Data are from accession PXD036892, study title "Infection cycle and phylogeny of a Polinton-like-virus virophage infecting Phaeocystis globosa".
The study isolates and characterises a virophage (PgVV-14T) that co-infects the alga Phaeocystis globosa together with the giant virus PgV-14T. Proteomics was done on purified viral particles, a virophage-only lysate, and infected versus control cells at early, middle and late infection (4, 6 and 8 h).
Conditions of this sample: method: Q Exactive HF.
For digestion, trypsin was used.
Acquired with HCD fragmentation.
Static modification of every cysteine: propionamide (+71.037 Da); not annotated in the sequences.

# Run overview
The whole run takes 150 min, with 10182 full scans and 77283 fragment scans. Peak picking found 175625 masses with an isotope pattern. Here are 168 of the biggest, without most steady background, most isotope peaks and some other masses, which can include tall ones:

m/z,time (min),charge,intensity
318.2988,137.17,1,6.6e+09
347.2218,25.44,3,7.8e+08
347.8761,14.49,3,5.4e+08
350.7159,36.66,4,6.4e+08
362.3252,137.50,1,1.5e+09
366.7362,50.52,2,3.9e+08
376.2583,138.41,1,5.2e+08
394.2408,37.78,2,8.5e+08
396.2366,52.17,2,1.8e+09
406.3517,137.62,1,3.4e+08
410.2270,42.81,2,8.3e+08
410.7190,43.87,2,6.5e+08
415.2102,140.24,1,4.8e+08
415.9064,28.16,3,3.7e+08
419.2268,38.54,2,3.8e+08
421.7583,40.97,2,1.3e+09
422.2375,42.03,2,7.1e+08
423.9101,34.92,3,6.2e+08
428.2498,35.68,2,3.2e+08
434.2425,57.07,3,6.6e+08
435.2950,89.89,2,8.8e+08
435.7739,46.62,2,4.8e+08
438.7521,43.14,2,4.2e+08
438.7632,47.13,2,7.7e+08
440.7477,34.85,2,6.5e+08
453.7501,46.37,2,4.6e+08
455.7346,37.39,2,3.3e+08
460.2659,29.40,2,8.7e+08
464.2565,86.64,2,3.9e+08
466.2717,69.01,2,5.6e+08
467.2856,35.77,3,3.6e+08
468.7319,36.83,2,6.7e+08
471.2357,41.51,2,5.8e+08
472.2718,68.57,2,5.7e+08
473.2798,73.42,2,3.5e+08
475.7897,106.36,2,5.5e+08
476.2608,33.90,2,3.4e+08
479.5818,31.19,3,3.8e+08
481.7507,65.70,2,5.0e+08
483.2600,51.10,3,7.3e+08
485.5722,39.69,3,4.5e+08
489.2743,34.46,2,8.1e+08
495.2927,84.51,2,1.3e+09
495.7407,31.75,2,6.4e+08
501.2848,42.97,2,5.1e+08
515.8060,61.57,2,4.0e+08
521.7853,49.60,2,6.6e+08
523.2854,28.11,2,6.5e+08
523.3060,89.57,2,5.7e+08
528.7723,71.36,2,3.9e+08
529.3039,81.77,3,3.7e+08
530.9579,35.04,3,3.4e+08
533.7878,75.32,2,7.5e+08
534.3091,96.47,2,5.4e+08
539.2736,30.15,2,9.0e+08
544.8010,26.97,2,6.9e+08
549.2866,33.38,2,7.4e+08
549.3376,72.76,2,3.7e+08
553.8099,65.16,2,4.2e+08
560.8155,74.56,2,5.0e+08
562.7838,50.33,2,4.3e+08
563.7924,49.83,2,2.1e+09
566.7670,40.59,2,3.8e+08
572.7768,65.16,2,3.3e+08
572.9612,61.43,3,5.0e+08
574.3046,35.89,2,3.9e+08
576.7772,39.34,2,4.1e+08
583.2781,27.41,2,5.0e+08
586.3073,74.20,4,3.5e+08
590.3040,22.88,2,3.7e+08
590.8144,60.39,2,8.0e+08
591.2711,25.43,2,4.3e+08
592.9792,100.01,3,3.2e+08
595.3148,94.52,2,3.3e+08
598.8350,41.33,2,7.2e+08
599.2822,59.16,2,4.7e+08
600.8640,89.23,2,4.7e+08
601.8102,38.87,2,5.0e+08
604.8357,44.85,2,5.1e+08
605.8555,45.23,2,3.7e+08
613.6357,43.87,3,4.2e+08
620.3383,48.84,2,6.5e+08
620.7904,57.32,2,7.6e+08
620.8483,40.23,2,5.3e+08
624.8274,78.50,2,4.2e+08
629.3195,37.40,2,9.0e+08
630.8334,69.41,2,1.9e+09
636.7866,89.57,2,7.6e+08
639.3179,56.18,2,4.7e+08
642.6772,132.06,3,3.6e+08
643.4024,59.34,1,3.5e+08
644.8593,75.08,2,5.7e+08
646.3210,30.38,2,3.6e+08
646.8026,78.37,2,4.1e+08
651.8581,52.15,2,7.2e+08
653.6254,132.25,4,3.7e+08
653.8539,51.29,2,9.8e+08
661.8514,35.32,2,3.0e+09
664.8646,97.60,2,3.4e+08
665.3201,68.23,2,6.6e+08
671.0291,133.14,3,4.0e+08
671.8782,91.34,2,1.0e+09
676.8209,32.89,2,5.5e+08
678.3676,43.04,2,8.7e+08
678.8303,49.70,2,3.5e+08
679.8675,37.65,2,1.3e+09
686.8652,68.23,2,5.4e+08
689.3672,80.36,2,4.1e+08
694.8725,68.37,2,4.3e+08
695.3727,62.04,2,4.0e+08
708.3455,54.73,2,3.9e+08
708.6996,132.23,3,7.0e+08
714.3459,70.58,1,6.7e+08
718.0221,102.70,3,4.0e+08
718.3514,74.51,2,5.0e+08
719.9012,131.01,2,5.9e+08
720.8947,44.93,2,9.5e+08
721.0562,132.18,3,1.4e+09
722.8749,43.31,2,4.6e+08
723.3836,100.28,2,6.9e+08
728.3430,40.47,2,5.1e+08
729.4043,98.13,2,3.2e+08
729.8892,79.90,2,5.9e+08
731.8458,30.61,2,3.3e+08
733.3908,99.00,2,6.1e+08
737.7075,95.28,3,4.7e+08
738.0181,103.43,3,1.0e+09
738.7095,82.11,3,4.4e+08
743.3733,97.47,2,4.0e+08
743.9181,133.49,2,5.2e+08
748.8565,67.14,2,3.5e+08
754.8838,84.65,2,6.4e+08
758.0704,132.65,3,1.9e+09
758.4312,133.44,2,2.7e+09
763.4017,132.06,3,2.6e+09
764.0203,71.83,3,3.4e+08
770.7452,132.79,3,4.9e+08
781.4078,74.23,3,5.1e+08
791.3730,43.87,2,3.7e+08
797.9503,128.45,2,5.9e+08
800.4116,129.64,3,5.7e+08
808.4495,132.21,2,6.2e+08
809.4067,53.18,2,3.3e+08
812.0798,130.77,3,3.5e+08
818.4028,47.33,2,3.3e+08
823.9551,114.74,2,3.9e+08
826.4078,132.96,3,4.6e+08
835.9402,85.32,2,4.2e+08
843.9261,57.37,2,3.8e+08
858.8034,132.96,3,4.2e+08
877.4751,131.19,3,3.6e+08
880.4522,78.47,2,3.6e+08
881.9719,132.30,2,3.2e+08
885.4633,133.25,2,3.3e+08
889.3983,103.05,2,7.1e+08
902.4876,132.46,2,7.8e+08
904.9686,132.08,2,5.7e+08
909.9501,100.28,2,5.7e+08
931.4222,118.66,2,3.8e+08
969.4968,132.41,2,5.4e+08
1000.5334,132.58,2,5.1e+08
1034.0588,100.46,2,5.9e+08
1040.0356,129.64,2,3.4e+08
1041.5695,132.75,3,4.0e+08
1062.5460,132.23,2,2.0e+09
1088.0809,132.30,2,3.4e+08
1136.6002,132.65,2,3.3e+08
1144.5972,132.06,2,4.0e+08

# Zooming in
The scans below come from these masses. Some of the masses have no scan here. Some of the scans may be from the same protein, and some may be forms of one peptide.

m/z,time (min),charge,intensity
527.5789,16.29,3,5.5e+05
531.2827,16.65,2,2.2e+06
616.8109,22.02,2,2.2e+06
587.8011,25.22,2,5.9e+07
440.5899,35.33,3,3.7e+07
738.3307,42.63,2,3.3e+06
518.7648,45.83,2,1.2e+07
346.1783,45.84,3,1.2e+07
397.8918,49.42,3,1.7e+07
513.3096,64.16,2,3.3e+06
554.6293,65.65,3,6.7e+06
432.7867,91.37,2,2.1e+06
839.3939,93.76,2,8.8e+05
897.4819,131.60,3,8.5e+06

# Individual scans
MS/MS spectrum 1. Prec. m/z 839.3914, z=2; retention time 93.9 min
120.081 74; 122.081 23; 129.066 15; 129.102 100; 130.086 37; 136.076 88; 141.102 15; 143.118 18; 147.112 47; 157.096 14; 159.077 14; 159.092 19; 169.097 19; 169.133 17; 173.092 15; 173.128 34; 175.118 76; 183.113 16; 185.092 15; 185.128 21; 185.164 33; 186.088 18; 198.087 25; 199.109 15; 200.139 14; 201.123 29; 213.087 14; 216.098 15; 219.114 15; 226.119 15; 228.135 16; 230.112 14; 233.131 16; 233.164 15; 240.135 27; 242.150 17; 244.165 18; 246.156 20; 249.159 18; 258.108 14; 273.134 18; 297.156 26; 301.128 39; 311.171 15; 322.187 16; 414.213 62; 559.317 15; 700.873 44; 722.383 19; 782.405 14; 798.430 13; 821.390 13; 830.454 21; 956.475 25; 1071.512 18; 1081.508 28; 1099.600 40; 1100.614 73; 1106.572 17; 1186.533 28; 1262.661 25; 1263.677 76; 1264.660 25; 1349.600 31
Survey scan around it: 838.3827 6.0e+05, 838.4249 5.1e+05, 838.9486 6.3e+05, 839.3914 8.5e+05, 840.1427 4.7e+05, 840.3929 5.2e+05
Top hit: LSQYDDSFYALEAR 0.99
Source protein: Uncharacterized protein (PANT1444_LOCUS9019, A0A7S0EJT6, Phaeocystis antarctica)
Assignments:
120.081 74 (immonium F); 122.081 23 (?); 129.066 15 (?); 129.102 100 (?); 130.086 37 (?); 136.076 88 (immonium Y); 141.102 15 (?); 143.118 18 (?); 147.112 47 (?); 157.096 14 (?); 159.077 14 (?); 159.092 19 (?); 169.097 19 (?); 169.133 17 (?); 173.092 15 (?); 173.128 34 (a2); 175.118 76 (y1); 183.113 16 (b2-H2O); 185.092 15 (?); 185.128 21 (?); 185.164 33 (?); 186.088 18 (?); 198.087 25 (?); 199.109 15 (?); 200.139 14 (?); 201.123 29 (b2); 213.087 14 (?); 216.098 15 (?); 219.114 15 (?); 226.119 15 (?); 228.135 16 (?); 230.112 14 (?); 233.131 16 (?); 233.164 15 (?); 240.135 27 (?); 242.150 17 (?); 244.165 18 (?); 246.156 20 (y2); 249.159 18 (?); 258.108 14 (?); 273.134 18 (?); 297.156 26 (?); 301.128 39 (?); 311.171 15 (b3-H2O); 322.187 16 (?); 414.213 62 (?); 559.317 15 (y5); 700.873 44 (?); 722.383 19 (y6); 782.405 14 (?); 798.430 13 (?); 821.390 13 (?); 830.454 21 (?); 956.475 25 (y8); 1071.512 18 (y9); 1081.508 28 (?); 1099.600 40 (?); 1100.614 73 (?); 1106.572 17 (?); 1186.533 28 (y10); 1262.661 25 (?); 1263.677 76 (?); 1264.660 25 (?); 1349.600 31 (y11)

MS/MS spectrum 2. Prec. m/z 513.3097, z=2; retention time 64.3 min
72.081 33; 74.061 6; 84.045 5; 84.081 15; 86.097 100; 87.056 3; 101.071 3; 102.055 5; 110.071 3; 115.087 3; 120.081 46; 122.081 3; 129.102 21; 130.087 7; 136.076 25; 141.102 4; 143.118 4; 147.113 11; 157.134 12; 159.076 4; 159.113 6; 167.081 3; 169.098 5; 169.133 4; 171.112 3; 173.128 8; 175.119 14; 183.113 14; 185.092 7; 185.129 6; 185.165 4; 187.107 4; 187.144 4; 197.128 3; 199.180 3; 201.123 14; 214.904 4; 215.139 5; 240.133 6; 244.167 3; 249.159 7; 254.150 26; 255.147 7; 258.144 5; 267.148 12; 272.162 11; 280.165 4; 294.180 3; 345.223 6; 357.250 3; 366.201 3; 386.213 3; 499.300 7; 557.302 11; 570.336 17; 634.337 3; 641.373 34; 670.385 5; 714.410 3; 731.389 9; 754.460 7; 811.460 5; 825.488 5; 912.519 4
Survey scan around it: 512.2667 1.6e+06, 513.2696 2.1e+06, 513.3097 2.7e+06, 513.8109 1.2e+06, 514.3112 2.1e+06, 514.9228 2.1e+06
Top hit: LSAIAALNPR 0.99
Source protein: SseB protein N-terminal domain-containing protein (PANT1444_LOCUS1429, A0A7S0DZ79, Phaeocystis antarctica)
Assignments:
72.081 33 (?); 74.061 6 (?); 84.045 5 (?); 84.081 15 (?); 86.097 100 (immonium L/I); 87.056 3 (immonium N); 101.071 3 (?); 102.055 5 (?); 110.071 3 (?); 115.087 3 (?); 120.081 46 (?); 122.081 3 (?); 129.102 21 (?); 130.087 7 (?); 136.076 25 (?); 141.102 4 (?); 143.118 4 (?); 147.113 11 (?); 157.134 12 (internal AI-CO); 159.076 4 (internal SA); 159.113 6 (?); 167.081 3 (?); 169.098 5 (?); 169.133 4 (?); 171.112 3 (?); 173.128 8 (a2); 175.119 14 (y1); 183.113 14 (b2-H2O); 185.092 7 (?); 185.129 6 (internal AI); 185.165 4 (?); 187.107 4 (?); 187.144 4 (?); 197.128 3 (?); 199.180 3 (?); 201.123 14 (b2); 214.904 4 (?); 215.139 5 (?); 240.133 6 (?); 244.167 3 (a3); 249.159 7 (?); 254.150 26 (b3-H2O); 255.147 7 (y2-NH3); 258.144 5 (?); 267.148 12 (?); 272.162 11 (b3); 280.165 4 (?); 294.180 3 (?); 345.223 6 (?); 357.250 3 (?); 366.201 3 (?); 386.213 3 (y3); 499.300 7 (y4); 557.302 11 (?); 570.336 17 (y5); 634.337 3 (?); 641.373 34 (y6); 670.385 5 (?); 714.410 3 (?); 731.389 9 (?); 754.460 7 (b8); 811.460 5 (?); 825.488 5 (y8); 912.519 4 (y9)

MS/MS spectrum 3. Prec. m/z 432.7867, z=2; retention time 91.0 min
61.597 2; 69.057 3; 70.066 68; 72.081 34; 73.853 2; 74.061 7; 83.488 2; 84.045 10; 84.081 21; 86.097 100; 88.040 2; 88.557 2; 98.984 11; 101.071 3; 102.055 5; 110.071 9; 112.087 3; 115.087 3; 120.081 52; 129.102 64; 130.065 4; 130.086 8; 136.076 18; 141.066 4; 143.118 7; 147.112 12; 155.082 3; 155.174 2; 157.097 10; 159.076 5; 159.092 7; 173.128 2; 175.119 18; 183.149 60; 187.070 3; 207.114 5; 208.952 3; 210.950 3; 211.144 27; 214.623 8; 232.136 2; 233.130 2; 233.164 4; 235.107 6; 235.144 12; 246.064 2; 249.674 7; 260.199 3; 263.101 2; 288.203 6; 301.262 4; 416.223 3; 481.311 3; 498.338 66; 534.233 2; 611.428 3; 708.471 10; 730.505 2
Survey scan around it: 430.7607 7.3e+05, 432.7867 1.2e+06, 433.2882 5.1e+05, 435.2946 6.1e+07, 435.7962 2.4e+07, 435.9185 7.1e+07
Top hit: GVPLPLLR 0.95
Source protein: Cation-transporting P-type ATPase C-terminal domain-containing protein (PANT1444_LOCUS12974, A0A7S0EUJ7, Phaeocystis antarctica)
Assignments:
61.597 2 (?); 69.057 3 (?); 70.066 68 (immonium P); 72.081 34 (immonium V); 73.853 2 (?); 74.061 7 (?); 83.488 2 (?); 84.045 10 (?); 84.081 21 (?); 86.097 100 (immonium L/I); 88.040 2 (?); 88.557 2 (?); 98.984 11 (?); 101.071 3 (?); 102.055 5 (?); 110.071 9 (?); 112.087 3 (immonium R-NH3); 115.087 3 (?); 120.081 52 (?); 129.102 64 (a2); 130.065 4 (?); 130.086 8 (?); 136.076 18 (?); 141.066 4 (?); 143.118 7 (?); 147.112 12 (?); 155.082 3 (?); 155.174 2 (?); 157.097 10 (b2); 159.076 5 (?); 159.092 7 (?); 173.128 2 (?); 175.119 18 (y1); 183.149 60 (internal PL-CO); 187.070 3 (?); 207.114 5 (?); 208.952 3 (?); 210.950 3 (?); 211.144 27 (internal PL); 214.623 8 (?); 232.136 2 (?); 233.130 2 (?); 233.164 4 (?); 235.107 6 (?); 235.144 12 (?); 246.064 2 (?); 249.674 7 (y4 2+); 260.199 3 (?); 263.101 2 (?); 288.203 6 (y2); 301.262 4 (?); 416.223 3 (?); 481.311 3 (y4-NH3); 498.338 66 (y4); 534.233 2 (?); 611.428 3 (y5); 708.471 10 (y6); 730.505 2 (?)

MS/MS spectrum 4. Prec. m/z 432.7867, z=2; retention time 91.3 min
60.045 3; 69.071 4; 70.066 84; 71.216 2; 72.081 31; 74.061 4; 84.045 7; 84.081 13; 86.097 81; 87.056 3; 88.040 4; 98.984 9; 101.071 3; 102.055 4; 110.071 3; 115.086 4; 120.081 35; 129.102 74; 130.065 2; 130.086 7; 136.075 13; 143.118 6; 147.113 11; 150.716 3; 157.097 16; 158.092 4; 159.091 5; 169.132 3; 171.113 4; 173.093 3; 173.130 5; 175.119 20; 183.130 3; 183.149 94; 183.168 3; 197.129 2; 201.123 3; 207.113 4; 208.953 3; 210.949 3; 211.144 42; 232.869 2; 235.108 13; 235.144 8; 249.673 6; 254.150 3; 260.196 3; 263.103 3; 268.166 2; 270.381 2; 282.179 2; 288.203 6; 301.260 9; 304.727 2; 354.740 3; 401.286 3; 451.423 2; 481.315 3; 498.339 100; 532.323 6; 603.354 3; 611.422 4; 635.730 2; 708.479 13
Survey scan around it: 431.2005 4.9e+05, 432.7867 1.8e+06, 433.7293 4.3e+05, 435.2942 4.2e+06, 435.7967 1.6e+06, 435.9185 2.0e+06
The same precursor as scan 3 and at about the same time. Recurring here: that scan's b2, y1, y2, y4, y4 2+, y5 and y6.
Top hit: GVPLPLLR 0.99
Source protein: Cation-transporting P-type ATPase C-terminal domain-containing protein (PANT1444_LOCUS12974, A0A7S0EUJ7, Phaeocystis antarctica)
Assignments:
60.045 3 (?); 69.071 4 (?); 70.066 84 (immonium P); 71.216 2 (?); 72.081 31 (immonium V); 74.061 4 (?); 84.045 7 (?); 84.081 13 (?); 86.097 81 (immonium L/I); 87.056 3 (?); 88.040 4 (?); 98.984 9 (?); 101.071 3 (?); 102.055 4 (?); 110.071 3 (?); 115.086 4 (?); 120.081 35 (?); 129.102 74 (a2); 130.065 2 (?); 130.086 7 (?); 136.075 13 (?); 143.118 6 (?); 147.113 11 (?); 150.716 3 (?); 157.097 16 (b2); 158.092 4 (y1-NH3); 159.091 5 (?); 169.132 3 (internal VP-CO); 171.113 4 (?); 173.093 3 (?); 173.130 5 (?); 175.119 20 (y1); 183.130 3 (?); 183.149 94 (internal PL-CO); 183.168 3 (?); 197.129 2 (internal VP); 201.123 3 (?); 207.113 4 (?); 208.953 3 (?); 210.949 3 (?); 211.144 42 (internal PL); 232.869 2 (?); 235.108 13 (?); 235.144 8 (?); 249.673 6 (y4 2+); 254.150 3 (b3); 260.196 3 (?); 263.103 3 (?); 268.166 2 (?); 270.381 2 (?); 282.179 2 (?); 288.203 6 (y2); 301.260 9 (?); 304.727 2 (?); 354.740 3 (y6 2+); 401.286 3 (y3); 451.423 2 (?); 481.315 3 (y4-NH3); 498.339 100 (y4); 532.323 6 (?); 603.354 3 (?); 611.422 4 (y5); 635.730 2 (?); 708.479 13 (y6)

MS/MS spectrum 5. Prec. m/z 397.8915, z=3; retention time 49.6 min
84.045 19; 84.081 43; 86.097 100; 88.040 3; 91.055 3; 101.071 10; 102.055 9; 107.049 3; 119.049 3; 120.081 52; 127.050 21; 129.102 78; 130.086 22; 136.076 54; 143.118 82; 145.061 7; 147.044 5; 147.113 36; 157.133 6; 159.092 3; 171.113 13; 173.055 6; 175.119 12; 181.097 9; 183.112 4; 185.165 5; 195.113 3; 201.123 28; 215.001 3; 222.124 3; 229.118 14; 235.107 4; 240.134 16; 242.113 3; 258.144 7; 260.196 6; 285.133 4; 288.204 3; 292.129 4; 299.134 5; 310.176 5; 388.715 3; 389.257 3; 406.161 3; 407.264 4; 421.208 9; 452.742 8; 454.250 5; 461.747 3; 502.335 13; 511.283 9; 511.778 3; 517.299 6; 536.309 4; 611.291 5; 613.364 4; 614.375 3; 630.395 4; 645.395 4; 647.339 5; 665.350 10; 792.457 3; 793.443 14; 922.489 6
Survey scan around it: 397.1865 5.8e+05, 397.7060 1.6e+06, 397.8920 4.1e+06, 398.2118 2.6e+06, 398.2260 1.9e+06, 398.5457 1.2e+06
Top hit: unassigned

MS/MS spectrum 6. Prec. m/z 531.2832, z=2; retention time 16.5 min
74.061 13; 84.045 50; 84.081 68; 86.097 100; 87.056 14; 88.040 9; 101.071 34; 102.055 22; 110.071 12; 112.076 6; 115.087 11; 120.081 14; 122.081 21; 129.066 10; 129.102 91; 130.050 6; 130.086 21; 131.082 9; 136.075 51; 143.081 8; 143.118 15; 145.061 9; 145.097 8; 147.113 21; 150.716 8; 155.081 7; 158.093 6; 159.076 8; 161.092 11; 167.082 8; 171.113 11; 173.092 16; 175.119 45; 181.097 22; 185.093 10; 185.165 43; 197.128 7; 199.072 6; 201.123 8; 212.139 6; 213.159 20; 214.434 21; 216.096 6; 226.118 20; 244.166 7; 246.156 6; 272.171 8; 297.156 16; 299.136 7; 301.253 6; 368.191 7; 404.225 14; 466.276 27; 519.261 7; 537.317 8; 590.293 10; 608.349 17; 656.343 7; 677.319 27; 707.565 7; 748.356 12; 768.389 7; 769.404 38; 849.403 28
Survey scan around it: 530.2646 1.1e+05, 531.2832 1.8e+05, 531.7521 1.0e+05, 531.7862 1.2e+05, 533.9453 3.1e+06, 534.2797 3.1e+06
Top hit: LVTASADGTAR 0.99
Source protein: Dynein assembly factor with WD repeat domains 1 (PANT1444_LOCUS16686, A0A7S0F400, Phaeocystis antarctica)
Assignments:
74.061 13 (immonium T); 84.045 50 (?); 84.081 68 (?); 86.097 100 (immonium L/I); 87.056 14 (?); 88.040 9 (immonium D); 101.071 34 (?); 102.055 22 (?); 110.071 12 (?); 112.076 6 (?); 115.087 11 (?); 120.081 14 (?); 122.081 21 (?); 129.066 10 (?); 129.102 91 (?); 130.050 6 (?); 130.086 21 (?); 131.082 9 (?); 136.075 51 (?); 143.081 8 (?); 143.118 15 (?); 145.061 9 (?); 145.097 8 (?); 147.113 21 (?); 150.716 8 (?); 155.081 7 (?); 158.093 6 (y1-NH3); 159.076 8 (?); 161.092 11 (?); 167.082 8 (?); 171.113 11 (?); 173.092 16 (?); 175.119 45 (y1); 181.097 22 (?); 185.093 10 (?); 185.165 43 (a2); 197.128 7 (?); 199.072 6 (?); 201.123 8 (?); 212.139 6 (?); 213.159 20 (b2); 214.434 21 (?); 216.096 6 (?); 226.118 20 (?); 244.166 7 (?); 246.156 6 (y2); 272.171 8 (?); 297.156 16 (?); 299.136 7 (?); 301.253 6 (?); 368.191 7 (?); 404.225 14 (y4); 466.276 27 (?); 519.261 7 (?); 537.317 8 (?); 590.293 10 (y6); 608.349 17 (?); 656.343 7 (?); 677.319 27 (y7); 707.565 7 (?); 748.356 12 (y8); 768.389 7 (?); 769.404 38 (?); 849.403 28 (y9)

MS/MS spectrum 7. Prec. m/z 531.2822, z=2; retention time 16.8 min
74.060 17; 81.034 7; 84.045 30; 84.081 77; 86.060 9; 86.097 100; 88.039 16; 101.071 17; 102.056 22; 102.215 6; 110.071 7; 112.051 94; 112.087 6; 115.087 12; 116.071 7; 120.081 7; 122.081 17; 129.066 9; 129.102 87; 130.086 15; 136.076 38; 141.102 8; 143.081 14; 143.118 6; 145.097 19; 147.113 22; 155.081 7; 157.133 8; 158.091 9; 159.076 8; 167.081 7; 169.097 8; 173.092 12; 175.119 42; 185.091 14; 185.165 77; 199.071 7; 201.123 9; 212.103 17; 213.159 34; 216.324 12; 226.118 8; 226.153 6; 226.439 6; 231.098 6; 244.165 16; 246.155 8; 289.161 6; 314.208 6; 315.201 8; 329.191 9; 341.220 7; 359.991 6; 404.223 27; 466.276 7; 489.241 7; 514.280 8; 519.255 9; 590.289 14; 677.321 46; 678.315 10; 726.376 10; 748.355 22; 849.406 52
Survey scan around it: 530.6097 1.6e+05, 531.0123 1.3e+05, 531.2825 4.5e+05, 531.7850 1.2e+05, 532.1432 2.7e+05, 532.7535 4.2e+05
The same precursor as scan 6 and at about the same time. The peaks in common include that scan's b2, y1, y2, y4, y6, y7, y8 and y9.
Top hit: LVTASADGTAR 0.99
Source protein: Dynein assembly factor with WD repeat domains 1 (PANT1444_LOCUS16686, A0A7S0F400, Phaeocystis antarctica)
Assignments:
74.060 17 (immonium T); 81.034 7 (?); 84.045 30 (?); 84.081 77 (?); 86.060 9 (?); 86.097 100 (immonium L/I); 88.039 16 (immonium D); 101.071 17 (?); 102.056 22 (?); 102.215 6 (?); 110.071 7 (?); 112.051 94 (?); 112.087 6 (immonium R-NH3); 115.087 12 (?); 116.071 7 (?); 120.081 7 (?); 122.081 17 (?); 129.066 9 (?); 129.102 87 (?); 130.086 15 (?); 136.076 38 (?); 141.102 8 (?); 143.081 14 (?); 143.118 6 (?); 145.097 19 (?); 147.113 22 (?); 155.081 7 (?); 157.133 8 (?); 158.091 9 (y1-NH3); 159.076 8 (?); 167.081 7 (?); 169.097 8 (?); 173.092 12 (?); 175.119 42 (y1); 185.091 14 (?); 185.165 77 (a2); 199.071 7 (?); 201.123 9 (?); 212.103 17 (?); 213.159 34 (b2); 216.324 12 (?); 226.118 8 (?); 226.153 6 (?); 226.439 6 (?); 231.098 6 (?); 244.165 16 (?); 246.155 8 (y2); 289.161 6 (?); 314.208 6 (b3); 315.201 8 (?); 329.191 9 (y3-H2O); 341.220 7 (?); 359.991 6 (?); 404.223 27 (y4); 466.276 7 (?); 489.241 7 (?); 514.280 8 (?); 519.255 9 (y5); 590.289 14 (y6); 677.321 46 (y7); 678.315 10 (?); 726.376 10 (?); 748.355 22 (y8); 849.406 52 (y9)

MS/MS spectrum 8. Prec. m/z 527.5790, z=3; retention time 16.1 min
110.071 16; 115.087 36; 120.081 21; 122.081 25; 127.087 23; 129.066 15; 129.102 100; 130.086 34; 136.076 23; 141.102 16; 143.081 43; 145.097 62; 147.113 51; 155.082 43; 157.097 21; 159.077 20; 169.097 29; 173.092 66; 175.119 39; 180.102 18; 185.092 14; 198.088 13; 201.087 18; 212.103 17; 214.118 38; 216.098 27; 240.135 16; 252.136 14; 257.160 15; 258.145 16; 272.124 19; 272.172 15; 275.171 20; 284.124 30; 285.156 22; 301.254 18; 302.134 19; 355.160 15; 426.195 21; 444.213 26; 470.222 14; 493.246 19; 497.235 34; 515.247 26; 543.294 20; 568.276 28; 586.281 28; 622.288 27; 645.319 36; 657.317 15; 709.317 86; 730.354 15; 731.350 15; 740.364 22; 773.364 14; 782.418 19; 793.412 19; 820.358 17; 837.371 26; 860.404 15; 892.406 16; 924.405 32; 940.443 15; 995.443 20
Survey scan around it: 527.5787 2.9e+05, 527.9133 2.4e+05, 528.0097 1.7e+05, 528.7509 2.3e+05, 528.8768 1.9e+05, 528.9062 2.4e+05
Top hit: no reliable match

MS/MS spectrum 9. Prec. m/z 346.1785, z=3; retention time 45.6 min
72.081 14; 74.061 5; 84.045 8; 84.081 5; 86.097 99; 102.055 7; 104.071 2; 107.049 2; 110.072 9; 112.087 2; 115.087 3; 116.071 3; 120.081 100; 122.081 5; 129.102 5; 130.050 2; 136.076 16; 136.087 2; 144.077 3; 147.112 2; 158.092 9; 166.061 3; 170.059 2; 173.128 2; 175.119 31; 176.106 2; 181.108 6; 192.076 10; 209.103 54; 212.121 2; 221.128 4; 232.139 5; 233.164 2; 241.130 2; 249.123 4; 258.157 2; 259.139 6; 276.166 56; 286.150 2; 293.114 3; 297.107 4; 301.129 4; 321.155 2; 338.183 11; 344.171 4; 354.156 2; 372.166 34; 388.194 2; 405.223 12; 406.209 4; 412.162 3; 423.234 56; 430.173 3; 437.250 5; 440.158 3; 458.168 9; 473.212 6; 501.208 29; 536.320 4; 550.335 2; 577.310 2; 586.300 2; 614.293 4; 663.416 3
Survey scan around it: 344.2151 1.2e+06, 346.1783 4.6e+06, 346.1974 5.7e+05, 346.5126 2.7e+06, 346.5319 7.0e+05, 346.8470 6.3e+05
Top hit: AHYELFTR 0.99
Source protein: Sulfate adenylyltransferase (PANT1444_LOCUS11596, A0A7S0HQS1, Phaeocystis antarctica)
Assignments:
72.081 14 (?); 74.061 5 (immonium T); 84.045 8 (immonium E-H2O); 84.081 5 (?); 86.097 99 (immonium L/I); 102.055 7 (immonium E); 104.071 2 (?); 107.049 2 (?); 110.072 9 (immonium H); 112.087 2 (immonium R-NH3); 115.087 3 (?); 116.071 3 (?); 120.081 100 (immonium F); 122.081 5 (?); 129.102 5 (?); 130.050 2 (?); 136.076 16 (immonium Y); 136.087 2 (?); 144.077 3 (?); 147.112 2 (?); 158.092 9 (y1-NH3); 166.061 3 (?); 170.059 2 (?); 173.128 2 (?); 175.119 31 (y1); 176.106 2 (?); 181.108 6 (a2); 192.076 10 (?); 209.103 54 (b2); 212.121 2 (y3 2+); 221.128 4 (internal FT-CO); 232.139 5 (?); 233.164 2 (?); 241.130 2 (?); 249.123 4 (internal FT); 258.157 2 (y2-H2O); 259.139 6 (y2-NH3); 276.166 56 (y2); 286.150 2 (?); 293.114 3 (internal YE); 297.107 4 (?); 301.129 4 (internal HY); 321.155 2 (?); 338.183 11 (?); 344.171 4 (a3); 354.156 2 (b3-H2O); 372.166 34 (b3); 388.194 2 (?); 405.223 12 (y3-H2O); 406.209 4 (y3-NH3); 412.162 3 (internal HYE-H2O); 423.234 56 (y3); 430.173 3 (internal HYE); 437.250 5 (?); 440.158 3 (?); 458.168 9 (?); 473.212 6 (a4); 501.208 29 (b4); 536.320 4 (y4); 550.335 2 (?); 577.310 2 (?); 586.300 2 (a5); 614.293 4 (b5); 663.416 3 (?)

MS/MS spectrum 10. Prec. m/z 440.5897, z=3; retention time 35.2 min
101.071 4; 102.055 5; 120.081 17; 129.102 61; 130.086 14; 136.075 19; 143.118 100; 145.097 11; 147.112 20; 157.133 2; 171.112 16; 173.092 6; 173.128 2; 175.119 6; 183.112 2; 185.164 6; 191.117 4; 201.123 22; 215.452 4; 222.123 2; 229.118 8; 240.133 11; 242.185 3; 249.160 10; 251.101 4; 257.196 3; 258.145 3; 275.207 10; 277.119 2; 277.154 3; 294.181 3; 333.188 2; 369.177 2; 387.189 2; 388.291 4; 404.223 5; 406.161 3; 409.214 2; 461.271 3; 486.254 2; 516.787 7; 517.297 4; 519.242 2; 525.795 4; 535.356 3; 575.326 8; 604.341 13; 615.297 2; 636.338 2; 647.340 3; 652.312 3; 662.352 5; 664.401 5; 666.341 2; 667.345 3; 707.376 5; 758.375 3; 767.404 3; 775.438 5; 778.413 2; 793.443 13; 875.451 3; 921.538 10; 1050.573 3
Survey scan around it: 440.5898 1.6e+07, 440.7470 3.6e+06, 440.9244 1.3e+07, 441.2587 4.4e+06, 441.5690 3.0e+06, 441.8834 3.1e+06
Top hit: no reliable match

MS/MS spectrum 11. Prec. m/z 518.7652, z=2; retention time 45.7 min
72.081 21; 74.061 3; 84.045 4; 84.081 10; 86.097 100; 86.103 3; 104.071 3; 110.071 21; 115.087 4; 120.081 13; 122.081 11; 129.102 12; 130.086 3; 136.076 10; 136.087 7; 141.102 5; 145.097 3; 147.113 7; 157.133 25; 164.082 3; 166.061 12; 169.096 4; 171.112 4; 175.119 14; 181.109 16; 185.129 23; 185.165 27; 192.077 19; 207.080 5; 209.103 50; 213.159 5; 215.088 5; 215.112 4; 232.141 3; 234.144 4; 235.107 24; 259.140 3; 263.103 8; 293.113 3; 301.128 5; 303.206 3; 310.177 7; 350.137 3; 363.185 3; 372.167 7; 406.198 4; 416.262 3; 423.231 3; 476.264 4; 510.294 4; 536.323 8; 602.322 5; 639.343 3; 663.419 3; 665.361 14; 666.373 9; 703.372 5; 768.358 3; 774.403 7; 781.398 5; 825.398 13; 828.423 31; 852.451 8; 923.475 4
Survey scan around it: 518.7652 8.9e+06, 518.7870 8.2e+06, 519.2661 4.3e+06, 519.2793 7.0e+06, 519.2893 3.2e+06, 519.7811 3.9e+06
The same neutral mass as scan 9, in a different charge state and at about the same time. Shared peaks include scan 9's b2, b3, y1, y3 and y4.
Top hit: AHYELFTR 0.98
Source protein: Sulfate adenylyltransferase (PANT1444_LOCUS11596, A0A7S0HQS1, Phaeocystis antarctica)
Assignments:
72.081 21 (?); 74.061 3 (immonium T); 84.045 4 (immonium E-H2O); 84.081 10 (?); 86.097 100 (immonium L/I); 86.103 3 (?); 104.071 3 (?); 110.071 21 (immonium H); 115.087 4 (?); 120.081 13 (immonium F); 122.081 11 (?); 129.102 12 (?); 130.086 3 (?); 136.076 10 (immonium Y); 136.087 7 (?); 141.102 5 (?); 145.097 3 (?); 147.113 7 (?); 157.133 25 (?); 164.082 3 (?); 166.061 12 (?); 169.096 4 (?); 171.112 4 (?); 175.119 14 (y1); 181.109 16 (a2); 185.129 23 (?); 185.165 27 (?); 192.077 19 (?); 207.080 5 (?); 209.103 50 (b2); 213.159 5 (?); 215.088 5 (?); 215.112 4 (?); 232.141 3 (?); 234.144 4 (?); 235.107 24 (?); 259.140 3 (y2-NH3); 263.103 8 (?); 293.113 3 (internal YE); 301.128 5 (internal HY); 303.206 3 (?); 310.177 7 (?); 350.137 3 (?); 363.185 3 (?); 372.167 7 (b3); 406.198 4 (y6-NH3 2+); 416.262 3 (?); 423.231 3 (y3); 476.264 4 (?); 510.294 4 (?); 536.323 8 (y4); 602.322 5 (?); 639.343 3 (?); 663.419 3 (?); 665.361 14 (y5); 666.373 9 (?); 703.372 5 (?); 768.358 3 (?); 774.403 7 (?); 781.398 5 (?); 825.398 13 (?); 828.423 31 (y6); 852.451 8 (?); 923.475 4 (?)

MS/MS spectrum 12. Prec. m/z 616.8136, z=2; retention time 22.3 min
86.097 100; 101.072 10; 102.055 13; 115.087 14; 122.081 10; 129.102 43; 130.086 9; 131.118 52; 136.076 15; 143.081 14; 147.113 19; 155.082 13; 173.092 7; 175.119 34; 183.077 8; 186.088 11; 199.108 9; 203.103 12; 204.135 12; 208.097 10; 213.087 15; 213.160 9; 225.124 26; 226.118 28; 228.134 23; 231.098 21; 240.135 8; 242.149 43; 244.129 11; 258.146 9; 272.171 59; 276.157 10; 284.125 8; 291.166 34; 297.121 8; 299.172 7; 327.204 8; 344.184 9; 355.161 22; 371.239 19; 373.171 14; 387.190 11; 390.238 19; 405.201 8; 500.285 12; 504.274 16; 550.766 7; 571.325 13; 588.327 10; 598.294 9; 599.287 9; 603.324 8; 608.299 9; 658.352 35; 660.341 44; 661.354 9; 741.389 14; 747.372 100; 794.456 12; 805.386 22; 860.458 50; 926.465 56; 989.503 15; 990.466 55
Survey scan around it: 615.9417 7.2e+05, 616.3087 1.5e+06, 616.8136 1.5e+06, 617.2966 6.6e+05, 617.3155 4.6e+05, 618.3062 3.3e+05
Top hit: AATELSGSNAGVR 0.98
Source protein: Uncharacterized protein (PANT1444_LOCUS11184, A0A7S0HJE9, Phaeocystis antarctica)
Assignments:
86.097 100 (immonium L/I); 101.072 10 (?); 102.055 13 (immonium E); 115.087 14 (a2); 122.081 10 (?); 129.102 43 (?); 130.086 9 (?); 131.118 52 (?); 136.076 15 (?); 143.081 14 (b2); 147.113 19 (?); 155.082 13 (?); 173.092 7 (?); 175.119 34 (y1); 183.077 8 (?); 186.088 11 (?); 199.108 9 (?); 203.103 12 (?); 204.135 12 (?); 208.097 10 (?); 213.087 15 (?); 213.160 9 (?); 225.124 26 (?); 226.118 28 (b3-H2O); 228.134 23 (internal AGV); 231.098 21 (?); 240.135 8 (internal LSG-H2O); 242.149 43 (?); 244.129 11 (b3); 258.146 9 (internal LSG); 272.171 59 (?); 276.157 10 (?); 284.125 8 (?); 291.166 34 (?); 297.121 8 (?); 299.172 7 (?); 327.204 8 (?); 344.184 9 (internal TEL); 355.161 22 (b4-H2O); 371.239 19 (?); 373.171 14 (b4); 387.190 11 (internal ELSG); 390.238 19 (?); 405.201 8 (?); 500.285 12 (?); 504.274 16 (?); 550.766 7 (?); 571.325 13 (?); 588.327 10 (?); 598.294 9 (?); 599.287 9 (?); 603.324 8 (y6); 608.299 9 (precursor-NH3 2+); 658.352 35 (?); 660.341 44 (y7); 661.354 9 (?); 741.389 14 (?); 747.372 100 (y8); 794.456 12 (?); 805.386 22 (?); 860.458 50 (y9); 926.465 56 (?); 989.503 15 (y10); 990.466 55 (?)

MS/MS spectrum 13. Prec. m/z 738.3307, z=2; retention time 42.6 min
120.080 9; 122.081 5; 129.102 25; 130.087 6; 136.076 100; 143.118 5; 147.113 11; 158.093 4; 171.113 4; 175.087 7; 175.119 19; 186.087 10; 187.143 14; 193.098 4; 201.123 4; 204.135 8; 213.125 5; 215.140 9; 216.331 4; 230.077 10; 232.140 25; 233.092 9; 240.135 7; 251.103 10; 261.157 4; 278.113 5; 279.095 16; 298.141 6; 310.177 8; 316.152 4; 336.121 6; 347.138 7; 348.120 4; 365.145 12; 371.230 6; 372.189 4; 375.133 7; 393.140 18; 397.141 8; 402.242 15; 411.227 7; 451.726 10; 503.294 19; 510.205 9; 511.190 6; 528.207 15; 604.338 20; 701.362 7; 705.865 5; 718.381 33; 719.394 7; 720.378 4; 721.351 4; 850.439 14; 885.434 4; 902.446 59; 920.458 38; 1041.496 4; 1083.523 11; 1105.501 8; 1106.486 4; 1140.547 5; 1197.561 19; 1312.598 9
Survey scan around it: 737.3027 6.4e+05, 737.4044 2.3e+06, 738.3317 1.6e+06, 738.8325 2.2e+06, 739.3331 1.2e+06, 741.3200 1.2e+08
Top hit: not identified

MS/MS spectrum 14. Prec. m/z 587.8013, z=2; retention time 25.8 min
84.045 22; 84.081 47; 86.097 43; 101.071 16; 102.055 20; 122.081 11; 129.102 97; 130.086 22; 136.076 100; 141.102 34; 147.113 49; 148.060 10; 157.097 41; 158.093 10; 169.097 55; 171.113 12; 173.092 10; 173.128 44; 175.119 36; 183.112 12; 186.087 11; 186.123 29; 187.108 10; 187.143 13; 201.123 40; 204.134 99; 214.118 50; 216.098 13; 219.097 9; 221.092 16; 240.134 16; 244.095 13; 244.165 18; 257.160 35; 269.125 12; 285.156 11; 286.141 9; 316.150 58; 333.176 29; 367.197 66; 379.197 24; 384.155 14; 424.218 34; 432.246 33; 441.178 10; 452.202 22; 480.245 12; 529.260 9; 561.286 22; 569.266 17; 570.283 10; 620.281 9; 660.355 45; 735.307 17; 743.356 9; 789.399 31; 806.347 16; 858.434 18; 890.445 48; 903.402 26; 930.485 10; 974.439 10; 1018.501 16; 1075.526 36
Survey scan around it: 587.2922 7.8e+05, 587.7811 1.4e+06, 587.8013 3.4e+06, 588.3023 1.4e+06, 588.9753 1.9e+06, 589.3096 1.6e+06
Top hit: none found

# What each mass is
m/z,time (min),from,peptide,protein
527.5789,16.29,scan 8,unassigned,-
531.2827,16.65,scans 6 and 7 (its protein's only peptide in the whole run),LVTASADGTAR,Dynein assembly factor with WD repeat domains 1 (A0A7S0F400) (rests on one peptide)
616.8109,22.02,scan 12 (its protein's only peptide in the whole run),AATELSGSNAGVR,Uncharacterized protein (A0A7S0HJE9) (rests on one peptide)
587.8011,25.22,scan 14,unassigned,-
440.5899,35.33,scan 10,unassigned,-
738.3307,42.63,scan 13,unassigned,-
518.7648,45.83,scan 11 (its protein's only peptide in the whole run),AHYELFTR,Sulfate adenylyltransferase (A0A7S0HQS1) (rests on one peptide)
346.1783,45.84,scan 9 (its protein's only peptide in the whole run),AHYELFTR,Sulfate adenylyltransferase (A0A7S0HQS1) (rests on one peptide)
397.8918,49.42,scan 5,unassigned,-
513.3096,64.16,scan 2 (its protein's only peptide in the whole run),LSAIAALNPR,SseB protein N-terminal domain-containing protein (A0A7S0DZ79) (rests on one peptide)
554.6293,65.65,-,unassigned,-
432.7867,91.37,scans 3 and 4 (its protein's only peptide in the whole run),GVPLPLLR,Cation-transporting P-type ATPase C-terminal domain-containing protein (A0A7S0EUJ7) (rests on one peptide)
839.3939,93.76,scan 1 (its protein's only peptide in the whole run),LSQYDDSFYALEAR,Uncharacterized protein (A0A7S0EJT6) (rests on one peptide)
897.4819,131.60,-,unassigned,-